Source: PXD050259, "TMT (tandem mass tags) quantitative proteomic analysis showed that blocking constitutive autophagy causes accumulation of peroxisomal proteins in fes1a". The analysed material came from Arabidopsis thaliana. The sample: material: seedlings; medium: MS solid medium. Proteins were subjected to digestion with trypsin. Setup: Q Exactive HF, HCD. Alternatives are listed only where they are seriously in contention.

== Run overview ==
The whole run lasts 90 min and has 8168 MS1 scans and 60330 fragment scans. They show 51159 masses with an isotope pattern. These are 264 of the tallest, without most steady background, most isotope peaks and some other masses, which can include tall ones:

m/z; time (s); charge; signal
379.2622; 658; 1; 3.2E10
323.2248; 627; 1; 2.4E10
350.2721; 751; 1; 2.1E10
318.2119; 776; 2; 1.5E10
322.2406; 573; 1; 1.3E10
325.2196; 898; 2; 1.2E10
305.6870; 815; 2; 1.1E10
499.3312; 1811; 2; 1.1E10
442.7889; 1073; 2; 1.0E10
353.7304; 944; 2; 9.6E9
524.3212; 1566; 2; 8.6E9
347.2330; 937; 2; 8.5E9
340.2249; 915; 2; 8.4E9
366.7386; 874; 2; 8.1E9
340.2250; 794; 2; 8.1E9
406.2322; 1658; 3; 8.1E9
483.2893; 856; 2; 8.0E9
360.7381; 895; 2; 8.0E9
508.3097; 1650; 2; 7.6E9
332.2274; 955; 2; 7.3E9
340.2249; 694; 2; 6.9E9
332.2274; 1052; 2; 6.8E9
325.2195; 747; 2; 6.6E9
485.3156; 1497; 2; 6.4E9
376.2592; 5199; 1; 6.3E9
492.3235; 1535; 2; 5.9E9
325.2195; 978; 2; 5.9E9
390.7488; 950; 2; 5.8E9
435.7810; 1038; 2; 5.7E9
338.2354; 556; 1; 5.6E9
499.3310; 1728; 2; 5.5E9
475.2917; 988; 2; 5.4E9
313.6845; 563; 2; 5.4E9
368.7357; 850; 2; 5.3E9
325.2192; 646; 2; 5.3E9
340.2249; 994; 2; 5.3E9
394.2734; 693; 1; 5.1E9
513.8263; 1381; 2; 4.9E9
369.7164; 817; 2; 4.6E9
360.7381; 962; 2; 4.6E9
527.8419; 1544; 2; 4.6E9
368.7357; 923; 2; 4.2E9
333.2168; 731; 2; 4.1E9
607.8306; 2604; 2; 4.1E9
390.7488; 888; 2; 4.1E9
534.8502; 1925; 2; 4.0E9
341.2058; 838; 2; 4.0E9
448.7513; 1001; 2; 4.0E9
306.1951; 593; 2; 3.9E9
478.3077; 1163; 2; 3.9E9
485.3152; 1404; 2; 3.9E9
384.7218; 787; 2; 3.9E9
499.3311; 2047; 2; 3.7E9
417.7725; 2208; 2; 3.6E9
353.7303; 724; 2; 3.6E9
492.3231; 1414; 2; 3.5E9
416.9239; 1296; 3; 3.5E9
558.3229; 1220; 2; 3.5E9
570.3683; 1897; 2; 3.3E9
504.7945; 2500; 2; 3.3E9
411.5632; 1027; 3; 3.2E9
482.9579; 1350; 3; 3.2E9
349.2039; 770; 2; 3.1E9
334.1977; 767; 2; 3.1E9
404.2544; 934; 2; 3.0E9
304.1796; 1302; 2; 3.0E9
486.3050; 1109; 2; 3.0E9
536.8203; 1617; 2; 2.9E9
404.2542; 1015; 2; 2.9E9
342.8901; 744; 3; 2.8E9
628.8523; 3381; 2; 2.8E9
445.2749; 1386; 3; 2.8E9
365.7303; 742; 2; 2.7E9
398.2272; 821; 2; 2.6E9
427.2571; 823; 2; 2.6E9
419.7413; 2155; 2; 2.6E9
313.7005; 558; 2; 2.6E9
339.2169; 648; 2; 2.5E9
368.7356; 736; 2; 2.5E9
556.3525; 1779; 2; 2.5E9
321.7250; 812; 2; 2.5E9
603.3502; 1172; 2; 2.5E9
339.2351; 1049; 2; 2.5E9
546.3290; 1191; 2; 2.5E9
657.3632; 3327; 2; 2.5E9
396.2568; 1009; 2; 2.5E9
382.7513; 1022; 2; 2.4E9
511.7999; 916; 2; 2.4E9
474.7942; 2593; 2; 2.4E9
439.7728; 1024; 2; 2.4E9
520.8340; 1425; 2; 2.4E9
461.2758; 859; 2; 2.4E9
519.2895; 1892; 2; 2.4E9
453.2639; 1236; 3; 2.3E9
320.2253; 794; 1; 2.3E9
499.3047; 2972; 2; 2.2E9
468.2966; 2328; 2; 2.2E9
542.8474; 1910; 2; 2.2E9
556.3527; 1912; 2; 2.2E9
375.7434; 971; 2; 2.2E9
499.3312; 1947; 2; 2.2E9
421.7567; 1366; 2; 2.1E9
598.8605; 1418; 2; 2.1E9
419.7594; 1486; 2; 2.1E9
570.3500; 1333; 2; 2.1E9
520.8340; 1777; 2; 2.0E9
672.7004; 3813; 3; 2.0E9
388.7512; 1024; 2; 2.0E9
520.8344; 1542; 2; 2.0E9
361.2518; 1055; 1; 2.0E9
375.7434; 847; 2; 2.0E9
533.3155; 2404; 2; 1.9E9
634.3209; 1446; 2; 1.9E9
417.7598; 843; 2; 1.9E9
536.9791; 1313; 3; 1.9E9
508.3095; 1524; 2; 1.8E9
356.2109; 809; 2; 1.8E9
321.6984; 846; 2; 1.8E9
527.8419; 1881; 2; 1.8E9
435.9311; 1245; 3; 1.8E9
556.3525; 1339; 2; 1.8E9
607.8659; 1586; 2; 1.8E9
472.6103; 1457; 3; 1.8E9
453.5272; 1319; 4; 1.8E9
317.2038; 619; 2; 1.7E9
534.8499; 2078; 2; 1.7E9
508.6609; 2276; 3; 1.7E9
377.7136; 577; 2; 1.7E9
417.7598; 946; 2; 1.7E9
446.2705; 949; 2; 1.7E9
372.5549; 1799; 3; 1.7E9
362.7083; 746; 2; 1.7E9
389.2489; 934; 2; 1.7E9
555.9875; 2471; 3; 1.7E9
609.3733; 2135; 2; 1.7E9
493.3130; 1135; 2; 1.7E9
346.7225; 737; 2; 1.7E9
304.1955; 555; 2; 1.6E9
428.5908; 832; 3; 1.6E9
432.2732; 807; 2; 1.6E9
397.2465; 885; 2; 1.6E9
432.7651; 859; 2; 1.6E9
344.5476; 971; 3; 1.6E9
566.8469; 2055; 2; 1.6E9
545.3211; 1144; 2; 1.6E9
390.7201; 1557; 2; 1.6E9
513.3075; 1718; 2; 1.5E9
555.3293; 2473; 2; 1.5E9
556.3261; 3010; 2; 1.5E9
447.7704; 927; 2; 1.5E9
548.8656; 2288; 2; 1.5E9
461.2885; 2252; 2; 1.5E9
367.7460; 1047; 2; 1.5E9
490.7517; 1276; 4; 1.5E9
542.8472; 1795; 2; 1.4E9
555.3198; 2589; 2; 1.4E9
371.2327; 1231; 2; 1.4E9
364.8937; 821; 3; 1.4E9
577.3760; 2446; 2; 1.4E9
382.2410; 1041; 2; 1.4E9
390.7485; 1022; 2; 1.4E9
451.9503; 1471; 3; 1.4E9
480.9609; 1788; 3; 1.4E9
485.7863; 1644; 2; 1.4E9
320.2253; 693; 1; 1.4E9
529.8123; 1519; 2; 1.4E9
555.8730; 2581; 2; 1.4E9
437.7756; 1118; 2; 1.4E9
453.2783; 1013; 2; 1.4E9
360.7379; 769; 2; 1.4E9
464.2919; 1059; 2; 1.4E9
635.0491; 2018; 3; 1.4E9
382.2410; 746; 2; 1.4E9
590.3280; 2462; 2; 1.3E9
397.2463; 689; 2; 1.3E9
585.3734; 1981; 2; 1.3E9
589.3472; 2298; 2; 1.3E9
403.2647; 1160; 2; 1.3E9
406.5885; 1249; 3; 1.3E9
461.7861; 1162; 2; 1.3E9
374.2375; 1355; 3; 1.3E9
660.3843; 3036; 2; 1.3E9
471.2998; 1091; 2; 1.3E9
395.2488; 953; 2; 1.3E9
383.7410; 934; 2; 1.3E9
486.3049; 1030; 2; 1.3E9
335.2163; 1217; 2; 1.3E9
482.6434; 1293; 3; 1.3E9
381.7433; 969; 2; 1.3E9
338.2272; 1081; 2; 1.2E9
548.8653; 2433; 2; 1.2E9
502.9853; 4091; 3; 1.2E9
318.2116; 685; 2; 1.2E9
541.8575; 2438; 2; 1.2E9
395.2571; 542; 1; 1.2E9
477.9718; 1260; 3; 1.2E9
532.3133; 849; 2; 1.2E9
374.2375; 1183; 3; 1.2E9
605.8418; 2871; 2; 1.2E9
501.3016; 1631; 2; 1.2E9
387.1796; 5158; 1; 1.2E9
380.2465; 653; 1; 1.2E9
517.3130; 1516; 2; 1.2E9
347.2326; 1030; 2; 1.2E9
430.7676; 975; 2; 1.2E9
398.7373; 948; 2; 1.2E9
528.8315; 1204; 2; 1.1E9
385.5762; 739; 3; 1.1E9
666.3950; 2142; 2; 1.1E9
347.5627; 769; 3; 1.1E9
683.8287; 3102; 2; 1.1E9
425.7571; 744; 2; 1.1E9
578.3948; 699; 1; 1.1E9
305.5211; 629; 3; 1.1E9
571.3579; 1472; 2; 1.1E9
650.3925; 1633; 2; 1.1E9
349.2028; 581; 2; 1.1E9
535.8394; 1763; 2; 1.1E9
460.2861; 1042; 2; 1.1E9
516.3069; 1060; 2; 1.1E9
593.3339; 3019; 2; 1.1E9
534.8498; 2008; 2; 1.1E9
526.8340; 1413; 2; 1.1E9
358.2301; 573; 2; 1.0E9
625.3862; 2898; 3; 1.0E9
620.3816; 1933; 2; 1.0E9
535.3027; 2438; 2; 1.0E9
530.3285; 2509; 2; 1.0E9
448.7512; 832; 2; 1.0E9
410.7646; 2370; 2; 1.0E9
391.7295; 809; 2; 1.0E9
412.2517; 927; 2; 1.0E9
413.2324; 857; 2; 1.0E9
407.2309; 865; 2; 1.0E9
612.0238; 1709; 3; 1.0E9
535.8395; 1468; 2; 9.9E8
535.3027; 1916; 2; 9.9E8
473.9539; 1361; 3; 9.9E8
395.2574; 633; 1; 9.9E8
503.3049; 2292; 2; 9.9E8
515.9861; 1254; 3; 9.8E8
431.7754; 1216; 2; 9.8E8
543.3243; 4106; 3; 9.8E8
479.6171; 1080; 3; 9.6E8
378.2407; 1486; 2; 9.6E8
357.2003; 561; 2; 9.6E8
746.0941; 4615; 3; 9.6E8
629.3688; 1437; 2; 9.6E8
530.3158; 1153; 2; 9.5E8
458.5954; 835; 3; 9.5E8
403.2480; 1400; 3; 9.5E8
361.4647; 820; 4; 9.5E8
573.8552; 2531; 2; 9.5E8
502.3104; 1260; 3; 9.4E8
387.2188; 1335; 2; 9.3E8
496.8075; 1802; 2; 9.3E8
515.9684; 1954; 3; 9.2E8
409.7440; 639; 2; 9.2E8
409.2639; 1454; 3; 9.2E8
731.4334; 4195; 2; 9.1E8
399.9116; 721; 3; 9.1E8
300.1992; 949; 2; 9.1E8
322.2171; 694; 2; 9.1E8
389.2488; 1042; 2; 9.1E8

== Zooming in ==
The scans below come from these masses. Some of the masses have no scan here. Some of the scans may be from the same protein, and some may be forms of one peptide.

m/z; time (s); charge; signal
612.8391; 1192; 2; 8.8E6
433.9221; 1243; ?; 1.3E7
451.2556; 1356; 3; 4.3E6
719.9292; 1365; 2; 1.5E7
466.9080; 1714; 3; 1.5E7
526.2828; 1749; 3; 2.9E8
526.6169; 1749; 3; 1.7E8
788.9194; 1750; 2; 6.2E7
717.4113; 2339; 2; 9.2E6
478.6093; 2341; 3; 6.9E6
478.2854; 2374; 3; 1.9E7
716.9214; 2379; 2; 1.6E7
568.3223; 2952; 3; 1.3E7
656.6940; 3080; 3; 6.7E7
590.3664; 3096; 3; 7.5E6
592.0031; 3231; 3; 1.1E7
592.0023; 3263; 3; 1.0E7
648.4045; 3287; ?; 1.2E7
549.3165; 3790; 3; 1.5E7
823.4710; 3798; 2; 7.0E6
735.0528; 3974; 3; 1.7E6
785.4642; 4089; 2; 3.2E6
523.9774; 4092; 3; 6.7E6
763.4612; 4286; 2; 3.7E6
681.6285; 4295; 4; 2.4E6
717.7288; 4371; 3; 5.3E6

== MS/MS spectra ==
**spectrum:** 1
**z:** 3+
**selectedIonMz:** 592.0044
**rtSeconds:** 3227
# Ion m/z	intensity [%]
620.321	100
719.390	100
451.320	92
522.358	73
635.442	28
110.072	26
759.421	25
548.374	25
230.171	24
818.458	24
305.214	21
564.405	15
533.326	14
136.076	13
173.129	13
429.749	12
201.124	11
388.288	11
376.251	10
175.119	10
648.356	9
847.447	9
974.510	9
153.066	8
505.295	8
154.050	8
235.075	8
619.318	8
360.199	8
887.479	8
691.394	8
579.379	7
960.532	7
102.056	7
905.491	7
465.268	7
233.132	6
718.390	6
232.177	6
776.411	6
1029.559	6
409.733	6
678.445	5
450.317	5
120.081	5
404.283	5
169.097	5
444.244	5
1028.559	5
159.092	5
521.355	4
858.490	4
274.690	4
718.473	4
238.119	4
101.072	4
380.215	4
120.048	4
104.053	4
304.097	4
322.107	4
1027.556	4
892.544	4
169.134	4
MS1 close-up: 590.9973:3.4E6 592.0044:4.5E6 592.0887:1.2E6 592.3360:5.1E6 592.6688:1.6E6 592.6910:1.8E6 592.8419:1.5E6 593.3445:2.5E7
Peptide matches:
1. [TMTpro]-AEDVVSSM[Oxidation]LAK[TMTpro], 99%
From: Binding partner of ACD11 1 (BPA1, Q9LFD5)
Assigned peaks:
ion	m/z
imm. E	102.056
imm. M	104.053
internal-SM[Oxidation]	235.075
internal-SSM[Oxidation]-H2O	304.097
intact tag	305.214
internal-SSM[Oxidation]	322.107
b1	376.251
y1	451.320
b2	505.295
y2	522.358
b3	620.321
y3	635.442
a4	691.394
b4	719.390
b5	818.458
b6-H2O	887.479
y6-CH4SO	892.544
b6	905.491
b7-H2O	974.510

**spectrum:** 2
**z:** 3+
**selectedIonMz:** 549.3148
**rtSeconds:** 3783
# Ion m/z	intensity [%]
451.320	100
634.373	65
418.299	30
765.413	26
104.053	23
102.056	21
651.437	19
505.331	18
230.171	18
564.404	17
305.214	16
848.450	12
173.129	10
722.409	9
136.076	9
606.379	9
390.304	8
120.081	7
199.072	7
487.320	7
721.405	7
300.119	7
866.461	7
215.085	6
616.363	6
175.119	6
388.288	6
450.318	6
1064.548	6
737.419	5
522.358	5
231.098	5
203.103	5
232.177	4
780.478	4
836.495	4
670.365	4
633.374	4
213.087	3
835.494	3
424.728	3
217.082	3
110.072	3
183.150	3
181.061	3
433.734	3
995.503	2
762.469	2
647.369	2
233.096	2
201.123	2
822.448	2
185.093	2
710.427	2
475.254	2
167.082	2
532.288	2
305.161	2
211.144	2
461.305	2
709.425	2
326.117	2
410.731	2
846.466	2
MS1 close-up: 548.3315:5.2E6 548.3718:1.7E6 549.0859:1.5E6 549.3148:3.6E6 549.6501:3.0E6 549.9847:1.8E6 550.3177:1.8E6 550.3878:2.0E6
Peptide matches:
1. [TMTpro]-LSEMTESIK[TMTpro], 85%
2. [TMTpro]-ISEMTESIK[TMTpro], 10%
Leucine and isoleucine cannot be told apart here.
From: NAD(P)H-quinone oxidoreductase subunit H, chloroplastic (ndhH, P56753)
Assigned peaks (top candidate):
ion	m/z
imm. E	102.056
imm. M	104.053
internal-SI-CO	173.129
internal-SE-H2O	199.072
internal-SI	201.123
internal-TE-CO	203.103
internal-TE-H2O	213.087
internal-MT-H2O	215.085
internal-SE	217.082
internal-TE	231.098
internal-MT	233.096
intact tag	305.214
a1	390.304
b1	418.299
y1	451.320
b2-H2O	487.320
b2	505.331
y2	564.404
a3	606.379
b3-H2O	616.363
b3	634.373
y3	651.437
a4	737.419
y4-H2O	762.469
b4	765.413
y4	780.478
b5-H2O	848.450
b5	866.461
b6	995.503

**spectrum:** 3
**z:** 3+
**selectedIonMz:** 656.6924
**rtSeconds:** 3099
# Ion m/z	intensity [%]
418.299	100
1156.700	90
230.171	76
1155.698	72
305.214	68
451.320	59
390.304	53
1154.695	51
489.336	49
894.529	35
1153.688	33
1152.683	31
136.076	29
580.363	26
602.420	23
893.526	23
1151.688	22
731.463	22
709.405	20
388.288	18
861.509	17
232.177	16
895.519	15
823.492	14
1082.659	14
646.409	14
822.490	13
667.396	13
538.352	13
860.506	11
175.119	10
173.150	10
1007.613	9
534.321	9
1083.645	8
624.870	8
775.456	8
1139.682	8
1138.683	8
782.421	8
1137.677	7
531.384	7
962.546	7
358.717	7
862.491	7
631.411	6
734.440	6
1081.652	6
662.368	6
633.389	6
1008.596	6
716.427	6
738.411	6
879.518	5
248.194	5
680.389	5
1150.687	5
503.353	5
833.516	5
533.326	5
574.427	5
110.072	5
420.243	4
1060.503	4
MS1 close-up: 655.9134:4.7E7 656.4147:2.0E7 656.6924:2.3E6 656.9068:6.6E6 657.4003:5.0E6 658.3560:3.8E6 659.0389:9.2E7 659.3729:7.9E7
Peptide matches:
1. [TMTpro]-TQVTVEYYNDK[TMTpro], 90%
From: S-adenosylmethionine synthase 1 (SAM1, P23686)
Assigned peaks:
ion	m/z
imm. Y	136.076
intact tag	305.214
y1	451.320
b2	534.321
b3	633.389
y3	680.389
b4-H2O	716.427
b4	734.440
b5	833.516
b6	962.546

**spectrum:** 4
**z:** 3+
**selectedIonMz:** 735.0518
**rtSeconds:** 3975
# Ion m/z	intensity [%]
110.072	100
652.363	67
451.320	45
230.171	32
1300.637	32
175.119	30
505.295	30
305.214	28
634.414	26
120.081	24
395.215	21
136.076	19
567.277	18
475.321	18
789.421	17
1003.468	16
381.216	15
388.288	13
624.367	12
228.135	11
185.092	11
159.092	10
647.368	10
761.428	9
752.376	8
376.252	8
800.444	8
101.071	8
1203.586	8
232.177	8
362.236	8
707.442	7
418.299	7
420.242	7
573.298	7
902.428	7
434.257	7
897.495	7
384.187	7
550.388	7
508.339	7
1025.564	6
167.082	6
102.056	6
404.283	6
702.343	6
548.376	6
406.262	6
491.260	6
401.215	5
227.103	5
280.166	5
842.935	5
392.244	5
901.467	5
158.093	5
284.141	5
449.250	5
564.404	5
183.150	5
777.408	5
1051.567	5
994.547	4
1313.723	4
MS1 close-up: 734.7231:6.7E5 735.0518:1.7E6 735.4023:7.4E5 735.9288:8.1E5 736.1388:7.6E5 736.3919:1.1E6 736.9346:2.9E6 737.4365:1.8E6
Peptide matches:
1. [TMTpro]-AEFHLPSITAEEATPER with an M+1 precursor, 99%
From: hypothetical protein (AT9943_LOCUS4276, A0A7G2E5K6)
Assigned peaks:
ion	m/z
imm. E	102.056
imm. H	110.072
imm. F	120.081
y1-NH3	158.093
internal-PS-H2O	167.082
y1	175.119
internal-PS	185.092
internal-PE	227.103
intact tag	305.214
b1	376.252
y3-NH3	384.187
b4(2+)	395.215
y3	401.215
b2	505.295
y5	573.298
a3	624.367
b3	652.363
y6	702.343
a4	761.428
b4	789.421
b14(2+)	901.467
y8	902.428
y9	1003.468
y11	1203.586
y12	1300.637

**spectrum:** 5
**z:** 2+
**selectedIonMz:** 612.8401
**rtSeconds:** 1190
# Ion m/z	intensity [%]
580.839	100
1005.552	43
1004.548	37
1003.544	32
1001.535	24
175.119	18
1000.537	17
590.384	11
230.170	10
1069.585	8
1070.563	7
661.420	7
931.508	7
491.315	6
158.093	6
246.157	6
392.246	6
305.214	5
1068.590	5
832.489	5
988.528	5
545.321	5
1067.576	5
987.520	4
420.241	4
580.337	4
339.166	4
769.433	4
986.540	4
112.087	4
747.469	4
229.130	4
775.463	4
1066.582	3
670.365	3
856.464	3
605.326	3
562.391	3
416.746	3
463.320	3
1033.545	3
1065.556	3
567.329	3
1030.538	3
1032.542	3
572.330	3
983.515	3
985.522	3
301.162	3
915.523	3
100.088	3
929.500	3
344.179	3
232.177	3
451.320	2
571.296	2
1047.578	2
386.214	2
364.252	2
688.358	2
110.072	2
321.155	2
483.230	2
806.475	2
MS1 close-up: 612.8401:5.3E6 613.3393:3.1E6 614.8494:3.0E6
Peptide matches:
1. [TMTpro]-SVVANGM[Oxidation]AR, 99%
From: S-adenosylmethionine synthase 1 (SAM1, P23686) (or a close relative)
Assigned peaks:
ion	m/z
imm. R-NH3	112.087
y1-NH3	158.093
y1	175.119
y2-NH3	229.130
y2	246.157
intact tag	305.214
a1	364.252
y4-CH4SO	386.214
b1	392.246
a2	463.320
b2	491.315
a3	562.391
y6-CH4SO	571.296
precursor-CH4SO(2+)	580.839
b3	590.384
b4	661.420
y7-CH4SO	670.365
a5	747.469
y8-CH4SO	769.433
b5	775.463
b6	832.489
b7-CH4SO	915.523
b8-H2O	1032.542
b8-H2O+i	1033.545

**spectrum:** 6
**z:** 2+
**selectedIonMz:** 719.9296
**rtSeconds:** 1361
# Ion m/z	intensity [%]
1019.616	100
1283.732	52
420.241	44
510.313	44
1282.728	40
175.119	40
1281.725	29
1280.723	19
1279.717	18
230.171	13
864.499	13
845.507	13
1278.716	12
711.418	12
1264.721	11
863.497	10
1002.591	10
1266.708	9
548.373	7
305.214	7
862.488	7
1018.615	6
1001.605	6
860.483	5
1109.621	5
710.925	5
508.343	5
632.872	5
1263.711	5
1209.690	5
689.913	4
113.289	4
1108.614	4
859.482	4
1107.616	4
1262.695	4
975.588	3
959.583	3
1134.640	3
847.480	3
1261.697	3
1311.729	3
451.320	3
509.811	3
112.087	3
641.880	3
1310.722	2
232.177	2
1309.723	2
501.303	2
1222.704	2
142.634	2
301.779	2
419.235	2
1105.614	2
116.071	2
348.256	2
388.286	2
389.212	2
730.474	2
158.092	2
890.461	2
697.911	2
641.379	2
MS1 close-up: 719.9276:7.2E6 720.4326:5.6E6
Peptide matches: no confident match

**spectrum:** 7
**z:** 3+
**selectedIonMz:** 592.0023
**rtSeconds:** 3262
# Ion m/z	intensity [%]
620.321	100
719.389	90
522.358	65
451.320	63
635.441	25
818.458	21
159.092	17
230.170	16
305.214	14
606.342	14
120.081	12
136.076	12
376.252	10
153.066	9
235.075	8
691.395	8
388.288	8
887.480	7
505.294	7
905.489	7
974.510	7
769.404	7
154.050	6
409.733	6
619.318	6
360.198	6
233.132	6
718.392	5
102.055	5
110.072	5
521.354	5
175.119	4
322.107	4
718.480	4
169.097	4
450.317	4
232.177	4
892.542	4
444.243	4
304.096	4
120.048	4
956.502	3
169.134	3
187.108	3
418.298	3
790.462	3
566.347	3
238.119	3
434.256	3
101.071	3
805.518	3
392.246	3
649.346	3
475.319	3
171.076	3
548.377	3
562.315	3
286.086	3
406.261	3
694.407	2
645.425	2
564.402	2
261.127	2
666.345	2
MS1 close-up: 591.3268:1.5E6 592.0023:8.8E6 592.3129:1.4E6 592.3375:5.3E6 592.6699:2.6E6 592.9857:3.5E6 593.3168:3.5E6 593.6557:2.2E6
Same precursor as scan 1. The peaks in common include that scan's b2, b3, b4, b5, b6, y1, y2 and y3.
Peptide matches:
1. [TMTpro]-AEDVVSSM[Oxidation]LAK[TMTpro], 99%
From: Binding partner of ACD11 1 (BPA1, Q9LFD5)
Assigned peaks:
ion	m/z
imm. E	102.055
internal-VS-H2O	169.097
internal-VS	187.108
internal-M[Oxidation]L-CO	233.132
internal-SM[Oxidation]	235.075
internal-M[Oxidation]L	261.127
internal-SSM[Oxidation]-H2O	304.096
intact tag	305.214
internal-SSM[Oxidation]	322.107
b1	376.252
y1	451.320
b2	505.294
y2	522.358
b3	620.321
y3	635.441
a4	691.395
y4-CH4SO	718.480
b4	719.389
a5	790.462
b5	818.458
b6-H2O	887.480
y6-CH4SO	892.542
b6	905.489
b7-H2O	974.510

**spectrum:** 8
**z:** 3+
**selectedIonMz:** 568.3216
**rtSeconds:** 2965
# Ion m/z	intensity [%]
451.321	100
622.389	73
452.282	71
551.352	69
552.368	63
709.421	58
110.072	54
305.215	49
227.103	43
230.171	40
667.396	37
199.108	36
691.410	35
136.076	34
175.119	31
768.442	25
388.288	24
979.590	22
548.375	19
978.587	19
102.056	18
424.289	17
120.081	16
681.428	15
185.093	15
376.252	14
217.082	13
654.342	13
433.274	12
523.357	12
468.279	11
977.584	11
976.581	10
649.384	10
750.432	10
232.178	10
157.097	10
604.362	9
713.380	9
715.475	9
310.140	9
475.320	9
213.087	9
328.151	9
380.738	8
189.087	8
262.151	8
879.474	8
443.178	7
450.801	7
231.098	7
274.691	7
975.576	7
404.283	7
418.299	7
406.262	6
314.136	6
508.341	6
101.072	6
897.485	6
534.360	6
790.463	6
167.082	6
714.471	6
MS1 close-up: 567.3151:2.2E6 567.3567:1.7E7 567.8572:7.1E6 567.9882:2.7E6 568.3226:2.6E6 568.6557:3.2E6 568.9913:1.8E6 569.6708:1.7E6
Peptide matches:
1. [TMTpro]-FVASPETDTK[TMTpro], 99%
From: Serine/threonine protein phosphatase 2A 59 kDa regulatory subunit B' eta isoform (B'ETA, Q9LU89)
Assigned peaks:
ion	m/z
imm. E	102.056
imm. F	120.081
internal-SP-CO	157.097
internal-SP-H2O	167.082
internal-SP	185.093
internal-TD-CO	189.087
internal-PE-CO	199.108
internal-ET-H2O	213.087
internal-TD	217.082
internal-PE	227.103
internal-ET	231.098
intact tag	305.215
internal-PET-H2O	310.140
internal-SPE	314.136
internal-PET	328.151
a1	424.289
internal-PETD	443.178
y1	451.321
b1	452.282
a2	523.357
y2-H2O	534.360
b2	551.352
y2	552.368
b3	622.389
y3-H2O	649.384
y3	667.396
a4	681.428
b4-H2O	691.410
b4	709.421
y4-H2O	750.432
y4	768.442
y5-H2O	879.474
y5	897.485

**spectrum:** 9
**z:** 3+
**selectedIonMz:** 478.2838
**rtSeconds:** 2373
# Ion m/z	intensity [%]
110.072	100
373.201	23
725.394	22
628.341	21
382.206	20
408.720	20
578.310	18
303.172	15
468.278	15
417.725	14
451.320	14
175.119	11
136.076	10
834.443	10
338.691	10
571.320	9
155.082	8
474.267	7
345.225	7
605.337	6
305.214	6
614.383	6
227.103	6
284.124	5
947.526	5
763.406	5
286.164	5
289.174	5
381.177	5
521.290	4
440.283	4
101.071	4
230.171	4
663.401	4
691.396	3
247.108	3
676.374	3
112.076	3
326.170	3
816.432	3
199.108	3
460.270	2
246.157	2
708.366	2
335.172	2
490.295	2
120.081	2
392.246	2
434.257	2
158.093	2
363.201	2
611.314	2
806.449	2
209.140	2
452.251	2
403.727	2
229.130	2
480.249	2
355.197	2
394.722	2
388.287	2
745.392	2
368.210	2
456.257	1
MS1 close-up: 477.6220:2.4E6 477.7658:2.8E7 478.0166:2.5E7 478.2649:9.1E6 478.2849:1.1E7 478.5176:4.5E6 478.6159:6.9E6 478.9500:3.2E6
Peptide matches:
1. [TMTpro]-SEGIQYK[TMTpro], 90%
From: hypothetical protein (AT9943_LOCUS4276, A0A7G2E5K6)
Assigned peaks:
ion	m/z
imm. Q	101.071
imm. Y	136.076
intact tag	305.214
b1	392.246
y1	451.320
b2	521.290
b3	578.310
y2	614.383
a4	663.401
b4	691.396
Probably mixed in: [TMTpro]-YHASAIHVPGPEVAR, charge 4, m/z 477.77; its peaks: y1 175.119, y2 246.157, y3 345.225, y4 474.267, y5 571.320, b2 605.337, y6 628.341, b3 676.374, y7 725.394, b4 763.406, b5 834.443, b6 947.526

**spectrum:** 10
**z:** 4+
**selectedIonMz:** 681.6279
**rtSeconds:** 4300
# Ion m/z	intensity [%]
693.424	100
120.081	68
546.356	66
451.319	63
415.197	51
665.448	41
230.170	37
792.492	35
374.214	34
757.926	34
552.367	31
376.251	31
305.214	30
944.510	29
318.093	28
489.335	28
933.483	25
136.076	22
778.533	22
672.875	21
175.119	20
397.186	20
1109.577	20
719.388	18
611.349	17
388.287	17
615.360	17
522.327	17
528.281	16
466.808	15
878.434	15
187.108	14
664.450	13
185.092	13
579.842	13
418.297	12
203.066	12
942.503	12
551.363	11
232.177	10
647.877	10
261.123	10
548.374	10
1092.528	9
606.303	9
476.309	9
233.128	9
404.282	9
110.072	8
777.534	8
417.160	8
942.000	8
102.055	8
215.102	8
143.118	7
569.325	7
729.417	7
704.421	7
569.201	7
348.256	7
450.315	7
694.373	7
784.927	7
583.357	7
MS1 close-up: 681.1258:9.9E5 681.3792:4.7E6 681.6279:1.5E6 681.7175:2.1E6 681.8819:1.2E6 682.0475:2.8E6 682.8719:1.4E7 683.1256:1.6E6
Peptide matches:
1. [TMTpro]-AIGFVSDDVGLDADK[TMTpro]C[Carbamidomethyl]K[TMTpro] with an M+1 precursor, 99%
From: S-adenosylmethionine synthase 1 (SAM1, P23686)
Assigned peaks:
ion	m/z
imm. F	120.081
internal-VS	187.108
internal-SD	203.066
internal-DV	215.102
intact tag	305.214
internal-SDD	318.093
a1	348.256
b1	376.251
internal-VSDD	417.160
y1	451.319
b2	489.335
y3(2+)	522.327
b3	546.356
y4(2+)	579.842
y2	611.349
y5(2+)	615.360
y6(2+)	672.875
b4	693.424
y7(2+)	729.417
y8(2+)	757.926
b5	792.492
b8	1109.577

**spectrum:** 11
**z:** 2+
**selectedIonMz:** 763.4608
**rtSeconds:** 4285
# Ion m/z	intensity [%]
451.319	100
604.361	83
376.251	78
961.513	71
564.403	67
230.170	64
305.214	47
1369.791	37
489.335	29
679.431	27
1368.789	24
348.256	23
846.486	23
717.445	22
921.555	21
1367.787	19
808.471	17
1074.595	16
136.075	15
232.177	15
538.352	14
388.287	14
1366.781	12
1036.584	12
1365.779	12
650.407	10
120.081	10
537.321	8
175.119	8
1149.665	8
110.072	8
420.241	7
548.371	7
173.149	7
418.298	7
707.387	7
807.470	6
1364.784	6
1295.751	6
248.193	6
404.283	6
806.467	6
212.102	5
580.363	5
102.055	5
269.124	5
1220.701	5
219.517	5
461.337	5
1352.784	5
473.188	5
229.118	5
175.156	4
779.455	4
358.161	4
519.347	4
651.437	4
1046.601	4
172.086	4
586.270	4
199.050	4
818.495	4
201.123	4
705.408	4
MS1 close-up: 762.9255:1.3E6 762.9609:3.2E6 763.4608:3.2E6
Peptide matches:
1. [TMTpro]-AIDLEDIK[TMTpro] with an M+1 precursor, 99%
From: hypothetical protein (AT9943_LOCUS4276, A0A7G2E5K6) (or a close relative)
Assigned peaks:
ion	m/z
imm. E	102.055
internal-ID-CO	201.123
internal-ID	229.118
intact tag	305.214
a1	348.256
internal-DLE	358.161
b1	376.251
y1	451.319
a2	461.337
internal-DLED	473.188
b2	489.335
y2	564.403
b3	604.361
y3	679.431
b4	717.445
y4	808.471
a5	818.495
b5	846.486
y5	921.555
b6	961.513
y6	1036.584
a7	1046.601
b7	1074.595
y7	1149.665

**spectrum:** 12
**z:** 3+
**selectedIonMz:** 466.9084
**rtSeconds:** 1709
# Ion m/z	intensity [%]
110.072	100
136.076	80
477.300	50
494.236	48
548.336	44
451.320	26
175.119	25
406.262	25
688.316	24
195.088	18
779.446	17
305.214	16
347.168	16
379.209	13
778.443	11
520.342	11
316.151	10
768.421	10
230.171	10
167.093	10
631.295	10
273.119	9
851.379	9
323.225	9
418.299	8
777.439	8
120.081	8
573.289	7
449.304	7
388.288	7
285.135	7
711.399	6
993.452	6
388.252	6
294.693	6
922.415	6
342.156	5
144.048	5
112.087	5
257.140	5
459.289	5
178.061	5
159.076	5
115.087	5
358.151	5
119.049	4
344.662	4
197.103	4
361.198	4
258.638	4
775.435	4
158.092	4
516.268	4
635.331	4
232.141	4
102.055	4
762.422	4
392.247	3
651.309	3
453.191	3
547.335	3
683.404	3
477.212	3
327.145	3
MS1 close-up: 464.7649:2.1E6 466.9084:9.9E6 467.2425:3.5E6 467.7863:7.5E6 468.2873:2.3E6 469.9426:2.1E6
Peptide matches:
1. [TMTpro]-TAAYGHFGRD, 99%
From: S-adenosylmethionine synthase 1 (SAM1, P23686) (or a close relative)
Assigned peaks:
ion	m/z
imm. H	110.072
imm. R-NH3	112.087
imm. F	120.081
imm. Y	136.076
internal-GH-CO	167.093
internal-GH	195.088
internal-HF-CO	257.140
y2-NH3	273.119
internal-HF	285.135
intact tag	305.214
y5(2+)	316.151
internal-GHF	342.156
y6(2+)	344.662
y3	347.168
internal-YGH	358.151
internal-FGR	361.198
b1	406.262
a2	449.304
b2-H2O	459.289
y4-NH3	477.212
b2	477.300
y4	494.236
a3	520.342
b3	548.336
y5	631.295
a4	683.404
y6	688.316
b4	711.399
b5	768.421
y7	851.379
y8	922.415
y9	993.452

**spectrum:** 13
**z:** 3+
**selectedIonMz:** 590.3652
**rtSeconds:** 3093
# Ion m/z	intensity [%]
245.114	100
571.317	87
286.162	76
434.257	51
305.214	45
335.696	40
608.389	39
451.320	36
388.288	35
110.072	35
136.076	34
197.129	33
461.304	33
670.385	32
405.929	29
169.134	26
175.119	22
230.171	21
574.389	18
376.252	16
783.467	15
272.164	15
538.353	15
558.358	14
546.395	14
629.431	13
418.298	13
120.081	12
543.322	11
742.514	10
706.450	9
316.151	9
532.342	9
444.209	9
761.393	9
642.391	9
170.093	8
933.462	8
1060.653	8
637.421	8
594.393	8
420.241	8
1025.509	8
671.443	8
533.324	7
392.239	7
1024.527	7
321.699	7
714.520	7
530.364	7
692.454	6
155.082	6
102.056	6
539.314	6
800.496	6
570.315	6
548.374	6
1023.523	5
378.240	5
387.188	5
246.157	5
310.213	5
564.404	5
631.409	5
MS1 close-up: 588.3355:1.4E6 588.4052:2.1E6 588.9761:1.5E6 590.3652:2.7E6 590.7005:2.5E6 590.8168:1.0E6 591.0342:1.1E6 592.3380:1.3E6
Peptide matches:
1. [TMTpro]-EHVIK[TMTpro]PVIPE, 99%
From: S-adenosylmethionine synthase 1 (SAM1, P23686) (or a close relative)
Assigned peaks:
ion	m/z
imm. E	102.056
imm. H	110.072
internal-PV-CO	169.134
internal-PV	197.129
y2	245.114
b2(2+)	286.162
intact tag	305.214
internal-PVI	310.213
b3(2+)	335.696
b4(2+)	392.239
b1	434.257
internal-K[TMTpro]P	530.364
a2	543.322
internal-IK[TMTpro]	546.395
b2	571.317
b5(2+)	608.389
internal-K[TMTpro]PV	629.431
a3	642.391
b3	670.385
b7(2+)	706.450
internal-VIK[TMTpro]P	742.514
b4	783.467

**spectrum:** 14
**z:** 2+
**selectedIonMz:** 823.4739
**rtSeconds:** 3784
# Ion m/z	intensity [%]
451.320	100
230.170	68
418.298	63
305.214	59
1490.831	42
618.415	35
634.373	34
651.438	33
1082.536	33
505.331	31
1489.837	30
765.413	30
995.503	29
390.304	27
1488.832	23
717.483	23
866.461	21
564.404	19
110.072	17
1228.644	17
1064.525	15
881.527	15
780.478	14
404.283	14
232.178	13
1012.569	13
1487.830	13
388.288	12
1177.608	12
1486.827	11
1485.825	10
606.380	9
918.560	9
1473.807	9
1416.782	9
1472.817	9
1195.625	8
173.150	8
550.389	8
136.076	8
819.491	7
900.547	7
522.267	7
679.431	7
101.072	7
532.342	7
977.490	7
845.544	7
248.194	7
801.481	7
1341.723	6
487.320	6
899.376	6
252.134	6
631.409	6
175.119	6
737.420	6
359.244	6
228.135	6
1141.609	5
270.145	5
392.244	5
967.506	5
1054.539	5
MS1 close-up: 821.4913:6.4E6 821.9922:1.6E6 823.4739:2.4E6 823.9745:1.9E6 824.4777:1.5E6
The same neutral mass as scan 2, in a different charge state and at about the same time. Recurring here: scan 2's b3, b4, b5, b6, y1, y2, y3 and y4.
Peptide matches:
1. [TMTpro]-LSEMTESIK[TMTpro], 85%
2. [TMTpro]-ISEMTESIK[TMTpro], 10%
Leucine and isoleucine cannot be told apart here.
From: NAD(P)H-quinone oxidoreductase subunit H, chloroplastic (ndhH, P56753)
Assigned peaks (top candidate):
ion	m/z
intact tag	305.214
a1	390.304
b1	418.298
y1	451.320
b2-H2O	487.320
b2	505.331
y2	564.404
a3	606.380
b3	634.373
y3	651.438
a4	737.420
b4	765.413
y4	780.478
b5	866.461
y5	881.527
a6	967.506
b6-H2O	977.490
b6	995.503
y6	1012.569
a7	1054.539
b7-H2O	1064.525
b7	1082.536
y7	1141.609
b8-H2O	1177.608
b8	1195.625
y8	1228.644

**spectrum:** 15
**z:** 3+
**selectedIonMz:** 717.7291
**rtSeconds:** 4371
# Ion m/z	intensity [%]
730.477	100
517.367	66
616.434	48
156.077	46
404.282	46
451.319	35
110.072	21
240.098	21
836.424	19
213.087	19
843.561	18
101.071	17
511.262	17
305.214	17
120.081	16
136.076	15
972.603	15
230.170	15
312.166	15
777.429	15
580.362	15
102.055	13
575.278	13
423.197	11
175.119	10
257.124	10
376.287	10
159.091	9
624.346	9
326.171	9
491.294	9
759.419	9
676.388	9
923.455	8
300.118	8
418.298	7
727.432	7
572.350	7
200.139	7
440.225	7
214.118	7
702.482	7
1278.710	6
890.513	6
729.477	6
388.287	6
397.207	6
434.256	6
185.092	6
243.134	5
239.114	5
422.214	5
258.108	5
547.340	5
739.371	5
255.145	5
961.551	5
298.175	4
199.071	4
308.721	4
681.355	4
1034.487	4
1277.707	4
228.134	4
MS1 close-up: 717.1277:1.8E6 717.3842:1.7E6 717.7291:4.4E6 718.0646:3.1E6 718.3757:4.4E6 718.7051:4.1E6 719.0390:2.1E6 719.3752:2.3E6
Peptide matches:
1. [TMTpro]-VLVNIEQQSPDIAQGVH, 99%
From: S-adenosylmethionine synthase 1 (SAM1, P23686) (or a close relative)
Assigned peaks:
ion	m/z
imm. Q	101.071
imm. E	102.055
imm. H	110.072
y1	156.077
internal-SP	185.092
internal-NI-CO	200.139
internal-PD	213.087
internal-VN	214.118
internal-NI	228.134
internal-EQ-H2O	240.098
internal-IE	243.134
y2	255.145
internal-QQ	257.124
internal-EQ	258.108
internal-SPD	300.118
intact tag	305.214
y3	312.166
internal-PDI	326.171
a1	376.287
internal-PDIA	397.207
b1	404.282
y4-H2O	422.214
y4-NH3	423.197
y4	440.225
y5	511.262
b2	517.367
b3	616.434
y6	624.346
a4	702.482
b4	730.477
y7	739.371
y8	836.424
b5	843.561
y9	923.455
b6	972.603
y10-NH3	1034.487

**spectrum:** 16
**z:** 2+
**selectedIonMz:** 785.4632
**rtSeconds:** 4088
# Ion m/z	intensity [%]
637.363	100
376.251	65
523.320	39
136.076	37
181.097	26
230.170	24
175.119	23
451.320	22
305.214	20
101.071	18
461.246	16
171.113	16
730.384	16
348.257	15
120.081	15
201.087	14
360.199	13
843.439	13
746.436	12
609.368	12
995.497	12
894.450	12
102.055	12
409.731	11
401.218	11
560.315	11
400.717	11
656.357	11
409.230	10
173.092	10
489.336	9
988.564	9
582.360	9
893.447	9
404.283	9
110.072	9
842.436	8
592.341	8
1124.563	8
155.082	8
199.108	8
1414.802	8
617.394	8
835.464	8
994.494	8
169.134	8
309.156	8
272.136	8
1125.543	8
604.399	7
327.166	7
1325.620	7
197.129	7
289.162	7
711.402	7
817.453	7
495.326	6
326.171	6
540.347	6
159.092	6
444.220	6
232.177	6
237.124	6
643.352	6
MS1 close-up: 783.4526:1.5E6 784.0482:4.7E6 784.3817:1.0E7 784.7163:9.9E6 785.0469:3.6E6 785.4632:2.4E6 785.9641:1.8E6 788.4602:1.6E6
Peptide matches:
1. [TMTpro]-ALQELEMK[TMTpro], 99%
From: hypothetical protein (AT9943_LOCUS4276, A0A7G2E5K6)
Assigned peaks:
ion	m/z
imm. Q	101.071
imm. E	102.055
intact tag	305.214
a1	348.257
b1	376.251
y1	451.320
b2	489.336
y2	582.360
b3	617.394
y3	711.402
b4	746.436
b6	988.564
Probably mixed in: [TMTpro]-AFNPTQAEETYSM[Oxidation]VTANR, charge 3, m/z 784.05; its peaks: y1 175.119, y2 289.162, y3 360.199, y4 461.246, b2 523.320, y5 560.315, b3 637.363, b5 835.464

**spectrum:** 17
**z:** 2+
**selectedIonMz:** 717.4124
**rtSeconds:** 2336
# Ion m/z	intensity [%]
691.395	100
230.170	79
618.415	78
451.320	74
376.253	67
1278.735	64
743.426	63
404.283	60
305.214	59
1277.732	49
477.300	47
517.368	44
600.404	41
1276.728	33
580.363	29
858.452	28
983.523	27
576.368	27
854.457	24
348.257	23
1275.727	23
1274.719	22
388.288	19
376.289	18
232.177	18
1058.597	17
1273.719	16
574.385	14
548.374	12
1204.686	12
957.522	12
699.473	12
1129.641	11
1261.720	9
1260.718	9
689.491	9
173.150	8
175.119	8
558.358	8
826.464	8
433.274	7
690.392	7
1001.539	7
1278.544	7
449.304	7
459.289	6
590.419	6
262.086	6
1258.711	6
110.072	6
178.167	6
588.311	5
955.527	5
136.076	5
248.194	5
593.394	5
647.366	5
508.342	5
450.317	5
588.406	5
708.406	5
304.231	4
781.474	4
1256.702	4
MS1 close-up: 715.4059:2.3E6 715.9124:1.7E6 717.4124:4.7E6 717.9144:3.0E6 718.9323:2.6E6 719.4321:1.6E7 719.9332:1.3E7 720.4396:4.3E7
Peptide matches:
1. [TMTpro]-ATVDYEK[TMTpro], 99%
From: S-adenosylmethionine synthase 1 (SAM1, P23686)
Assigned peaks:
ion	m/z
imm. Y	136.076
intact tag	305.214
a1	348.257
b1	376.253
a2	449.304
y1	451.320
b2-H2O	459.289
b2	477.300
a3	548.374
b3-H2O	558.358
b3	576.368
y2	580.363
b4	691.395
precursor-H2O(2+)	708.406
y3	743.426
a5	826.464
b5	854.457
y4	858.452
y5	957.522

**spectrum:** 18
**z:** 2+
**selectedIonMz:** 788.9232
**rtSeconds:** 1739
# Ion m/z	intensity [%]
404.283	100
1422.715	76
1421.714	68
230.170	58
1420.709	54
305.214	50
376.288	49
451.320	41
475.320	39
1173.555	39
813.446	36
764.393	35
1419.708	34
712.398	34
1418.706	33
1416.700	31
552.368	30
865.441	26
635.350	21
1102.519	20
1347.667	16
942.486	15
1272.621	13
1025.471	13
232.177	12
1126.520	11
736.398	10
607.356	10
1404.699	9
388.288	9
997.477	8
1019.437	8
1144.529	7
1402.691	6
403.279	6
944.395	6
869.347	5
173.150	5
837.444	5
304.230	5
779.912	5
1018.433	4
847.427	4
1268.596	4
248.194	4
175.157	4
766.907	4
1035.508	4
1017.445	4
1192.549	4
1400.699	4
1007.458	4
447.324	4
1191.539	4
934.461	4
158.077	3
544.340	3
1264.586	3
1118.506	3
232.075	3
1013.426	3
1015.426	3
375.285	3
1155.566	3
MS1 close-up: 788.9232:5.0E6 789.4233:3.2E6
Peptide matches:
1. [TMTpro]-VAC[Carbamidomethyl]ETC[Carbamidomethyl]TK[TMTpro], 99%
From: S-adenosylmethionine synthase 1 (SAM1, P23686) (or a close relative)
Assigned peaks:
ion	m/z
internal-AC[Carbamidomethyl]	232.075
intact tag	305.214
a1	376.288
b1	404.283
a2	447.324
y1	451.320
b2	475.320
y2	552.368
a3	607.356
b3	635.350
y3	712.398
a4	736.398
b4	764.393
precursor-H2O(2+)	779.912
y4	813.446
a5	837.444
b5-H2O	847.427
b5	865.441
y5	942.486
a6	997.477
b6-H2O	1007.458
b6	1025.471
y6	1102.519
b7	1126.520
y7	1173.555

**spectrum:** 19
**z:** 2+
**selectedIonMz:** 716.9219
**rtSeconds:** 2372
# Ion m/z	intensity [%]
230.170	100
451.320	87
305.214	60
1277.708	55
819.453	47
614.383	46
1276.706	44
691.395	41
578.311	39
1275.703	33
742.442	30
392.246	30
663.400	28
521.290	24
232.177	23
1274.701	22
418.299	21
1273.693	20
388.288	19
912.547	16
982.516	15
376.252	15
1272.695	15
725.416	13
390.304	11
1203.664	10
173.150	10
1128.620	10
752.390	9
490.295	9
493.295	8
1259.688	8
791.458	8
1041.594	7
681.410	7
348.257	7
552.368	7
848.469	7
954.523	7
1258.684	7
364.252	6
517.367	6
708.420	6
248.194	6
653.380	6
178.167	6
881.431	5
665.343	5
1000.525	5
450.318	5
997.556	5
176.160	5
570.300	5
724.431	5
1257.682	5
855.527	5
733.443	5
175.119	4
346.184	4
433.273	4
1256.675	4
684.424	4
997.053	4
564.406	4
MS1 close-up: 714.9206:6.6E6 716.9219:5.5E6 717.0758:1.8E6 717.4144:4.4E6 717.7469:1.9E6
Same neutral mass as scan 9, in a different charge state and at about the same time. Shared peaks include that scan's b1, b2, b3, b4, y1 and y2.
Peptide matches:
1. [TMTpro]-SEGIQYK[TMTpro], 99%
From: hypothetical protein (AT9943_LOCUS4276, A0A7G2E5K6)
Assigned peaks:
ion	m/z
intact tag	305.214
a1	364.252
b1	392.246
y1	451.320
a2	493.295
b2	521.290
b3	578.311
y2	614.383
a4	663.400
b4	691.395
y3-H2O	724.431
y3-NH3	725.416
y3	742.442
a5	791.458
b5	819.453
y4	855.527
y5	912.547
a6	954.523
b6	982.516
y6	1041.594

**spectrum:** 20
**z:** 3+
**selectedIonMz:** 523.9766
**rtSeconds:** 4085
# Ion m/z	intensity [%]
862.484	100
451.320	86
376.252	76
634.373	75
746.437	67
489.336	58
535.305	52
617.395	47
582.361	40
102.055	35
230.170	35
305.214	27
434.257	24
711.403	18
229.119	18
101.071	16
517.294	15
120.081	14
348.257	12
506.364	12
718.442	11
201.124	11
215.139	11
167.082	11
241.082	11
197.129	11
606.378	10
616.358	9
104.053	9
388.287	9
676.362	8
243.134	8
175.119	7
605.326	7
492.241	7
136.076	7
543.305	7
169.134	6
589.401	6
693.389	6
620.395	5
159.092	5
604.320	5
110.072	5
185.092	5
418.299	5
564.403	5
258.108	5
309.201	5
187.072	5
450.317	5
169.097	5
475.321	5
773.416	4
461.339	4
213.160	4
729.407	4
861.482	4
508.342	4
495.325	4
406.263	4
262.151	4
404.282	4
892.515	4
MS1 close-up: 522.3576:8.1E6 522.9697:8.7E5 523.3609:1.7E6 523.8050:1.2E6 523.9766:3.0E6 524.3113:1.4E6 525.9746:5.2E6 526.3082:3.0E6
Same neutral mass as scan 16, in a different charge state and at about the same time. Shared peaks include that scan's b1, b2, b3, b4, y1, y2 and y3.
Peptide matches:
1. [TMTpro]-ALQELEMK[TMTpro], 99%
From: hypothetical protein (AT9943_LOCUS4276, A0A7G2E5K6)
Assigned peaks:
ion	m/z
imm. Q	101.071
imm. E	102.055
imm. M	104.053
intact tag	305.214
a1	348.257
b1	376.252
y1	451.320
a2	461.339
b2	489.336
y2	582.361
a3	589.401
b3	617.395
y3-H2O	693.389
y3	711.403
a4	718.442
b4-NH3	729.407
b4	746.437

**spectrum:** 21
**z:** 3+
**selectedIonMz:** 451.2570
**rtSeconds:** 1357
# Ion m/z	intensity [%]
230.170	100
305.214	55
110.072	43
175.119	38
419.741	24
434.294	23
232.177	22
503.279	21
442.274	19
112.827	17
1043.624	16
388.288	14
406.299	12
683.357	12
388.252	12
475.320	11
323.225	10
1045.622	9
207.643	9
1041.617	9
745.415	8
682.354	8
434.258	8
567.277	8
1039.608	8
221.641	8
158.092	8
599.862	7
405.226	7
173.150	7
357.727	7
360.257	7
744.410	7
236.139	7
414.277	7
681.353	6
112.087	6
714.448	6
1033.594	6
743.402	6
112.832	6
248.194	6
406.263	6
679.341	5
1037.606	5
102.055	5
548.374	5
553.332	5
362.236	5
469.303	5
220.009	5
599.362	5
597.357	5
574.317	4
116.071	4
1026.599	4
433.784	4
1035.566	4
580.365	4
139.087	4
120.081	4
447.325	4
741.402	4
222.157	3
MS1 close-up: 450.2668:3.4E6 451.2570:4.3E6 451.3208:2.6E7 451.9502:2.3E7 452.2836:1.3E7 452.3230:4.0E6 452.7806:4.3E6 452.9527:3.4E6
Peptide matches: unknown

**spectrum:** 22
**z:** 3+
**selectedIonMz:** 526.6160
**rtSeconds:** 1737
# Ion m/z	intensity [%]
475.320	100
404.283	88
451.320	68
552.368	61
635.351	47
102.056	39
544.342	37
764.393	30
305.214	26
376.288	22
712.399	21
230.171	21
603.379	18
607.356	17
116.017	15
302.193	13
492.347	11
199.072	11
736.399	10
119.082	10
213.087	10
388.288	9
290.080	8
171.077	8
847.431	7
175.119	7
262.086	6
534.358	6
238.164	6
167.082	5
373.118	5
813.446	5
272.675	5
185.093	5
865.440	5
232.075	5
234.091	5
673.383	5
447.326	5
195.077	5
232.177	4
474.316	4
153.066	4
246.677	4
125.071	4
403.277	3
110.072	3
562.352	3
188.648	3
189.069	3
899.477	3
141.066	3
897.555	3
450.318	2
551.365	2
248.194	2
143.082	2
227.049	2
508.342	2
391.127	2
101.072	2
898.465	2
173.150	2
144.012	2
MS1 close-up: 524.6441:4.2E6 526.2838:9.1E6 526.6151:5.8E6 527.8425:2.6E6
Peptide matches:
1. [TMTpro]-VAC[Carbamidomethyl]ETC[Carbamidomethyl]TK[TMTpro] with an M+1 precursor, 99%
From: S-adenosylmethionine synthase 1 (SAM1, P23686) (or a close relative)
Assigned peaks:
ion	m/z
imm. E	102.056
internal-AC[Carbamidomethyl]	232.075
internal-TC[Carbamidomethyl]-CO	234.091
internal-TC[Carbamidomethyl]	262.086
internal-C[Carbamidomethyl]E	290.080
intact tag	305.214
internal-C[Carbamidomethyl]ET-H2O	373.118
a1	376.288
internal-C[Carbamidomethyl]ET	391.127
b1	404.283
a2	447.326
y1	451.320
b2	475.320
y2-H2O	534.358
y2	552.368
a3	607.356
b3	635.351
y3	712.399
a4	736.399
b4	764.393
y4	813.446
b5-H2O	847.431
b5	865.440

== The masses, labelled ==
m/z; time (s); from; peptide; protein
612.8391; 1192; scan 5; [TMTpro]-SVVANGM[Oxidation]AR; SAM1 (or a close relative)
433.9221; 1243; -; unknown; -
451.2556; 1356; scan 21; unknown; -
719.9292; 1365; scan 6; unknown; -
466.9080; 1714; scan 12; [TMTpro]-TAAYGHFGRD; SAM1 (or a close relative)
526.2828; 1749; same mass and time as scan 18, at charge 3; [TMTpro]-VAC[Carbamidomethyl]ETC[Carbamidomethyl]TK[TMTpro]; SAM1 (or a close relative)
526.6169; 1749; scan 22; [TMTpro]-VAC[Carbamidomethyl]ETC[Carbamidomethyl]TK[TMTpro] with an M+1 precursor; SAM1 (or a close relative)
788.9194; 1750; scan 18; [TMTpro]-VAC[Carbamidomethyl]ETC[Carbamidomethyl]TK[TMTpro]; SAM1 (or a close relative)
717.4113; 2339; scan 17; [TMTpro]-ATVDYEK[TMTpro]; SAM1
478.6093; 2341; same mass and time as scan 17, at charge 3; [TMTpro]-ATVDYEK[TMTpro]; SAM1
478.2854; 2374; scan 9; [TMTpro]-SEGIQYK[TMTpro]; hypothetical protein (A0A7G2E5K6)
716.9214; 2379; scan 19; [TMTpro]-SEGIQYK[TMTpro]; hypothetical protein (A0A7G2E5K6)
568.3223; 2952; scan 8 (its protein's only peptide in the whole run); [TMTpro]-FVASPETDTK[TMTpro]; B'ETA (rests on one peptide)
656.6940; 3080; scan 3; [TMTpro]-TQVTVEYYNDK[TMTpro]; SAM1
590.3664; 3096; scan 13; [TMTpro]-EHVIK[TMTpro]PVIPE; SAM1 (or a close relative)
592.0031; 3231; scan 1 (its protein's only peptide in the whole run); [TMTpro]-AEDVVSSM[Oxidation]LAK[TMTpro]; BPA1 (rests on one peptide)
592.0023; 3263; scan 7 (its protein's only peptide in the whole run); [TMTpro]-AEDVVSSM[Oxidation]LAK[TMTpro]; BPA1 (rests on one peptide)
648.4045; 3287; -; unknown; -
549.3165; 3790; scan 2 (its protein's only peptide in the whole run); [TMTpro]-LSEMTESIK[TMTpro]; ndhH (rests on one peptide)
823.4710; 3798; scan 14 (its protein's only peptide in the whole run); [TMTpro]-LSEMTESIK[TMTpro]; ndhH (rests on one peptide)
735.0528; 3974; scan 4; [TMTpro]-AEFHLPSITAEEATPER with an M+1 precursor; hypothetical protein (A0A7G2E5K6)
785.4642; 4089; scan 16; [TMTpro]-ALQELEMK[TMTpro]; hypothetical protein (A0A7G2E5K6)
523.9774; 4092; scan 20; [TMTpro]-ALQELEMK[TMTpro]; hypothetical protein (A0A7G2E5K6)
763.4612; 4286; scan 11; [TMTpro]-AIDLEDIK[TMTpro] with an M+1 precursor; hypothetical protein (A0A7G2E5K6) (or a close relative)
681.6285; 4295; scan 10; [TMTpro]-AIGFVSDDVGLDADK[TMTpro]C[Carbamidomethyl]K[TMTpro] with an M+1 precursor; SAM1
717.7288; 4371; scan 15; [TMTpro]-VLVNIEQQSPDIAQGVH; SAM1 (or a close relative)

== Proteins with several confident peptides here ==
- Scans 3, 5, 10, 12, 13, 15, 17, 18 and 22: 8 peptides of S-adenosylmethionine synthase 1 (SAM1, P23686). These scans cover residues 40-47, 61-67, 75-108, 170-180, 212-221, 292-300 and 365-374 of its 393 residues. 5 of the peptides could also come from a close relative.
- Scans 4, 9, 11, 16, 19 and 20: 4 peptides of hypothetical protein (AT9943_LOCUS4276, A0A7G2E5K6). These scans cover residues 103-109, 173-180, 301-317 and 612-619 of its 852 residues. 1 of the peptides could also come from a close relative.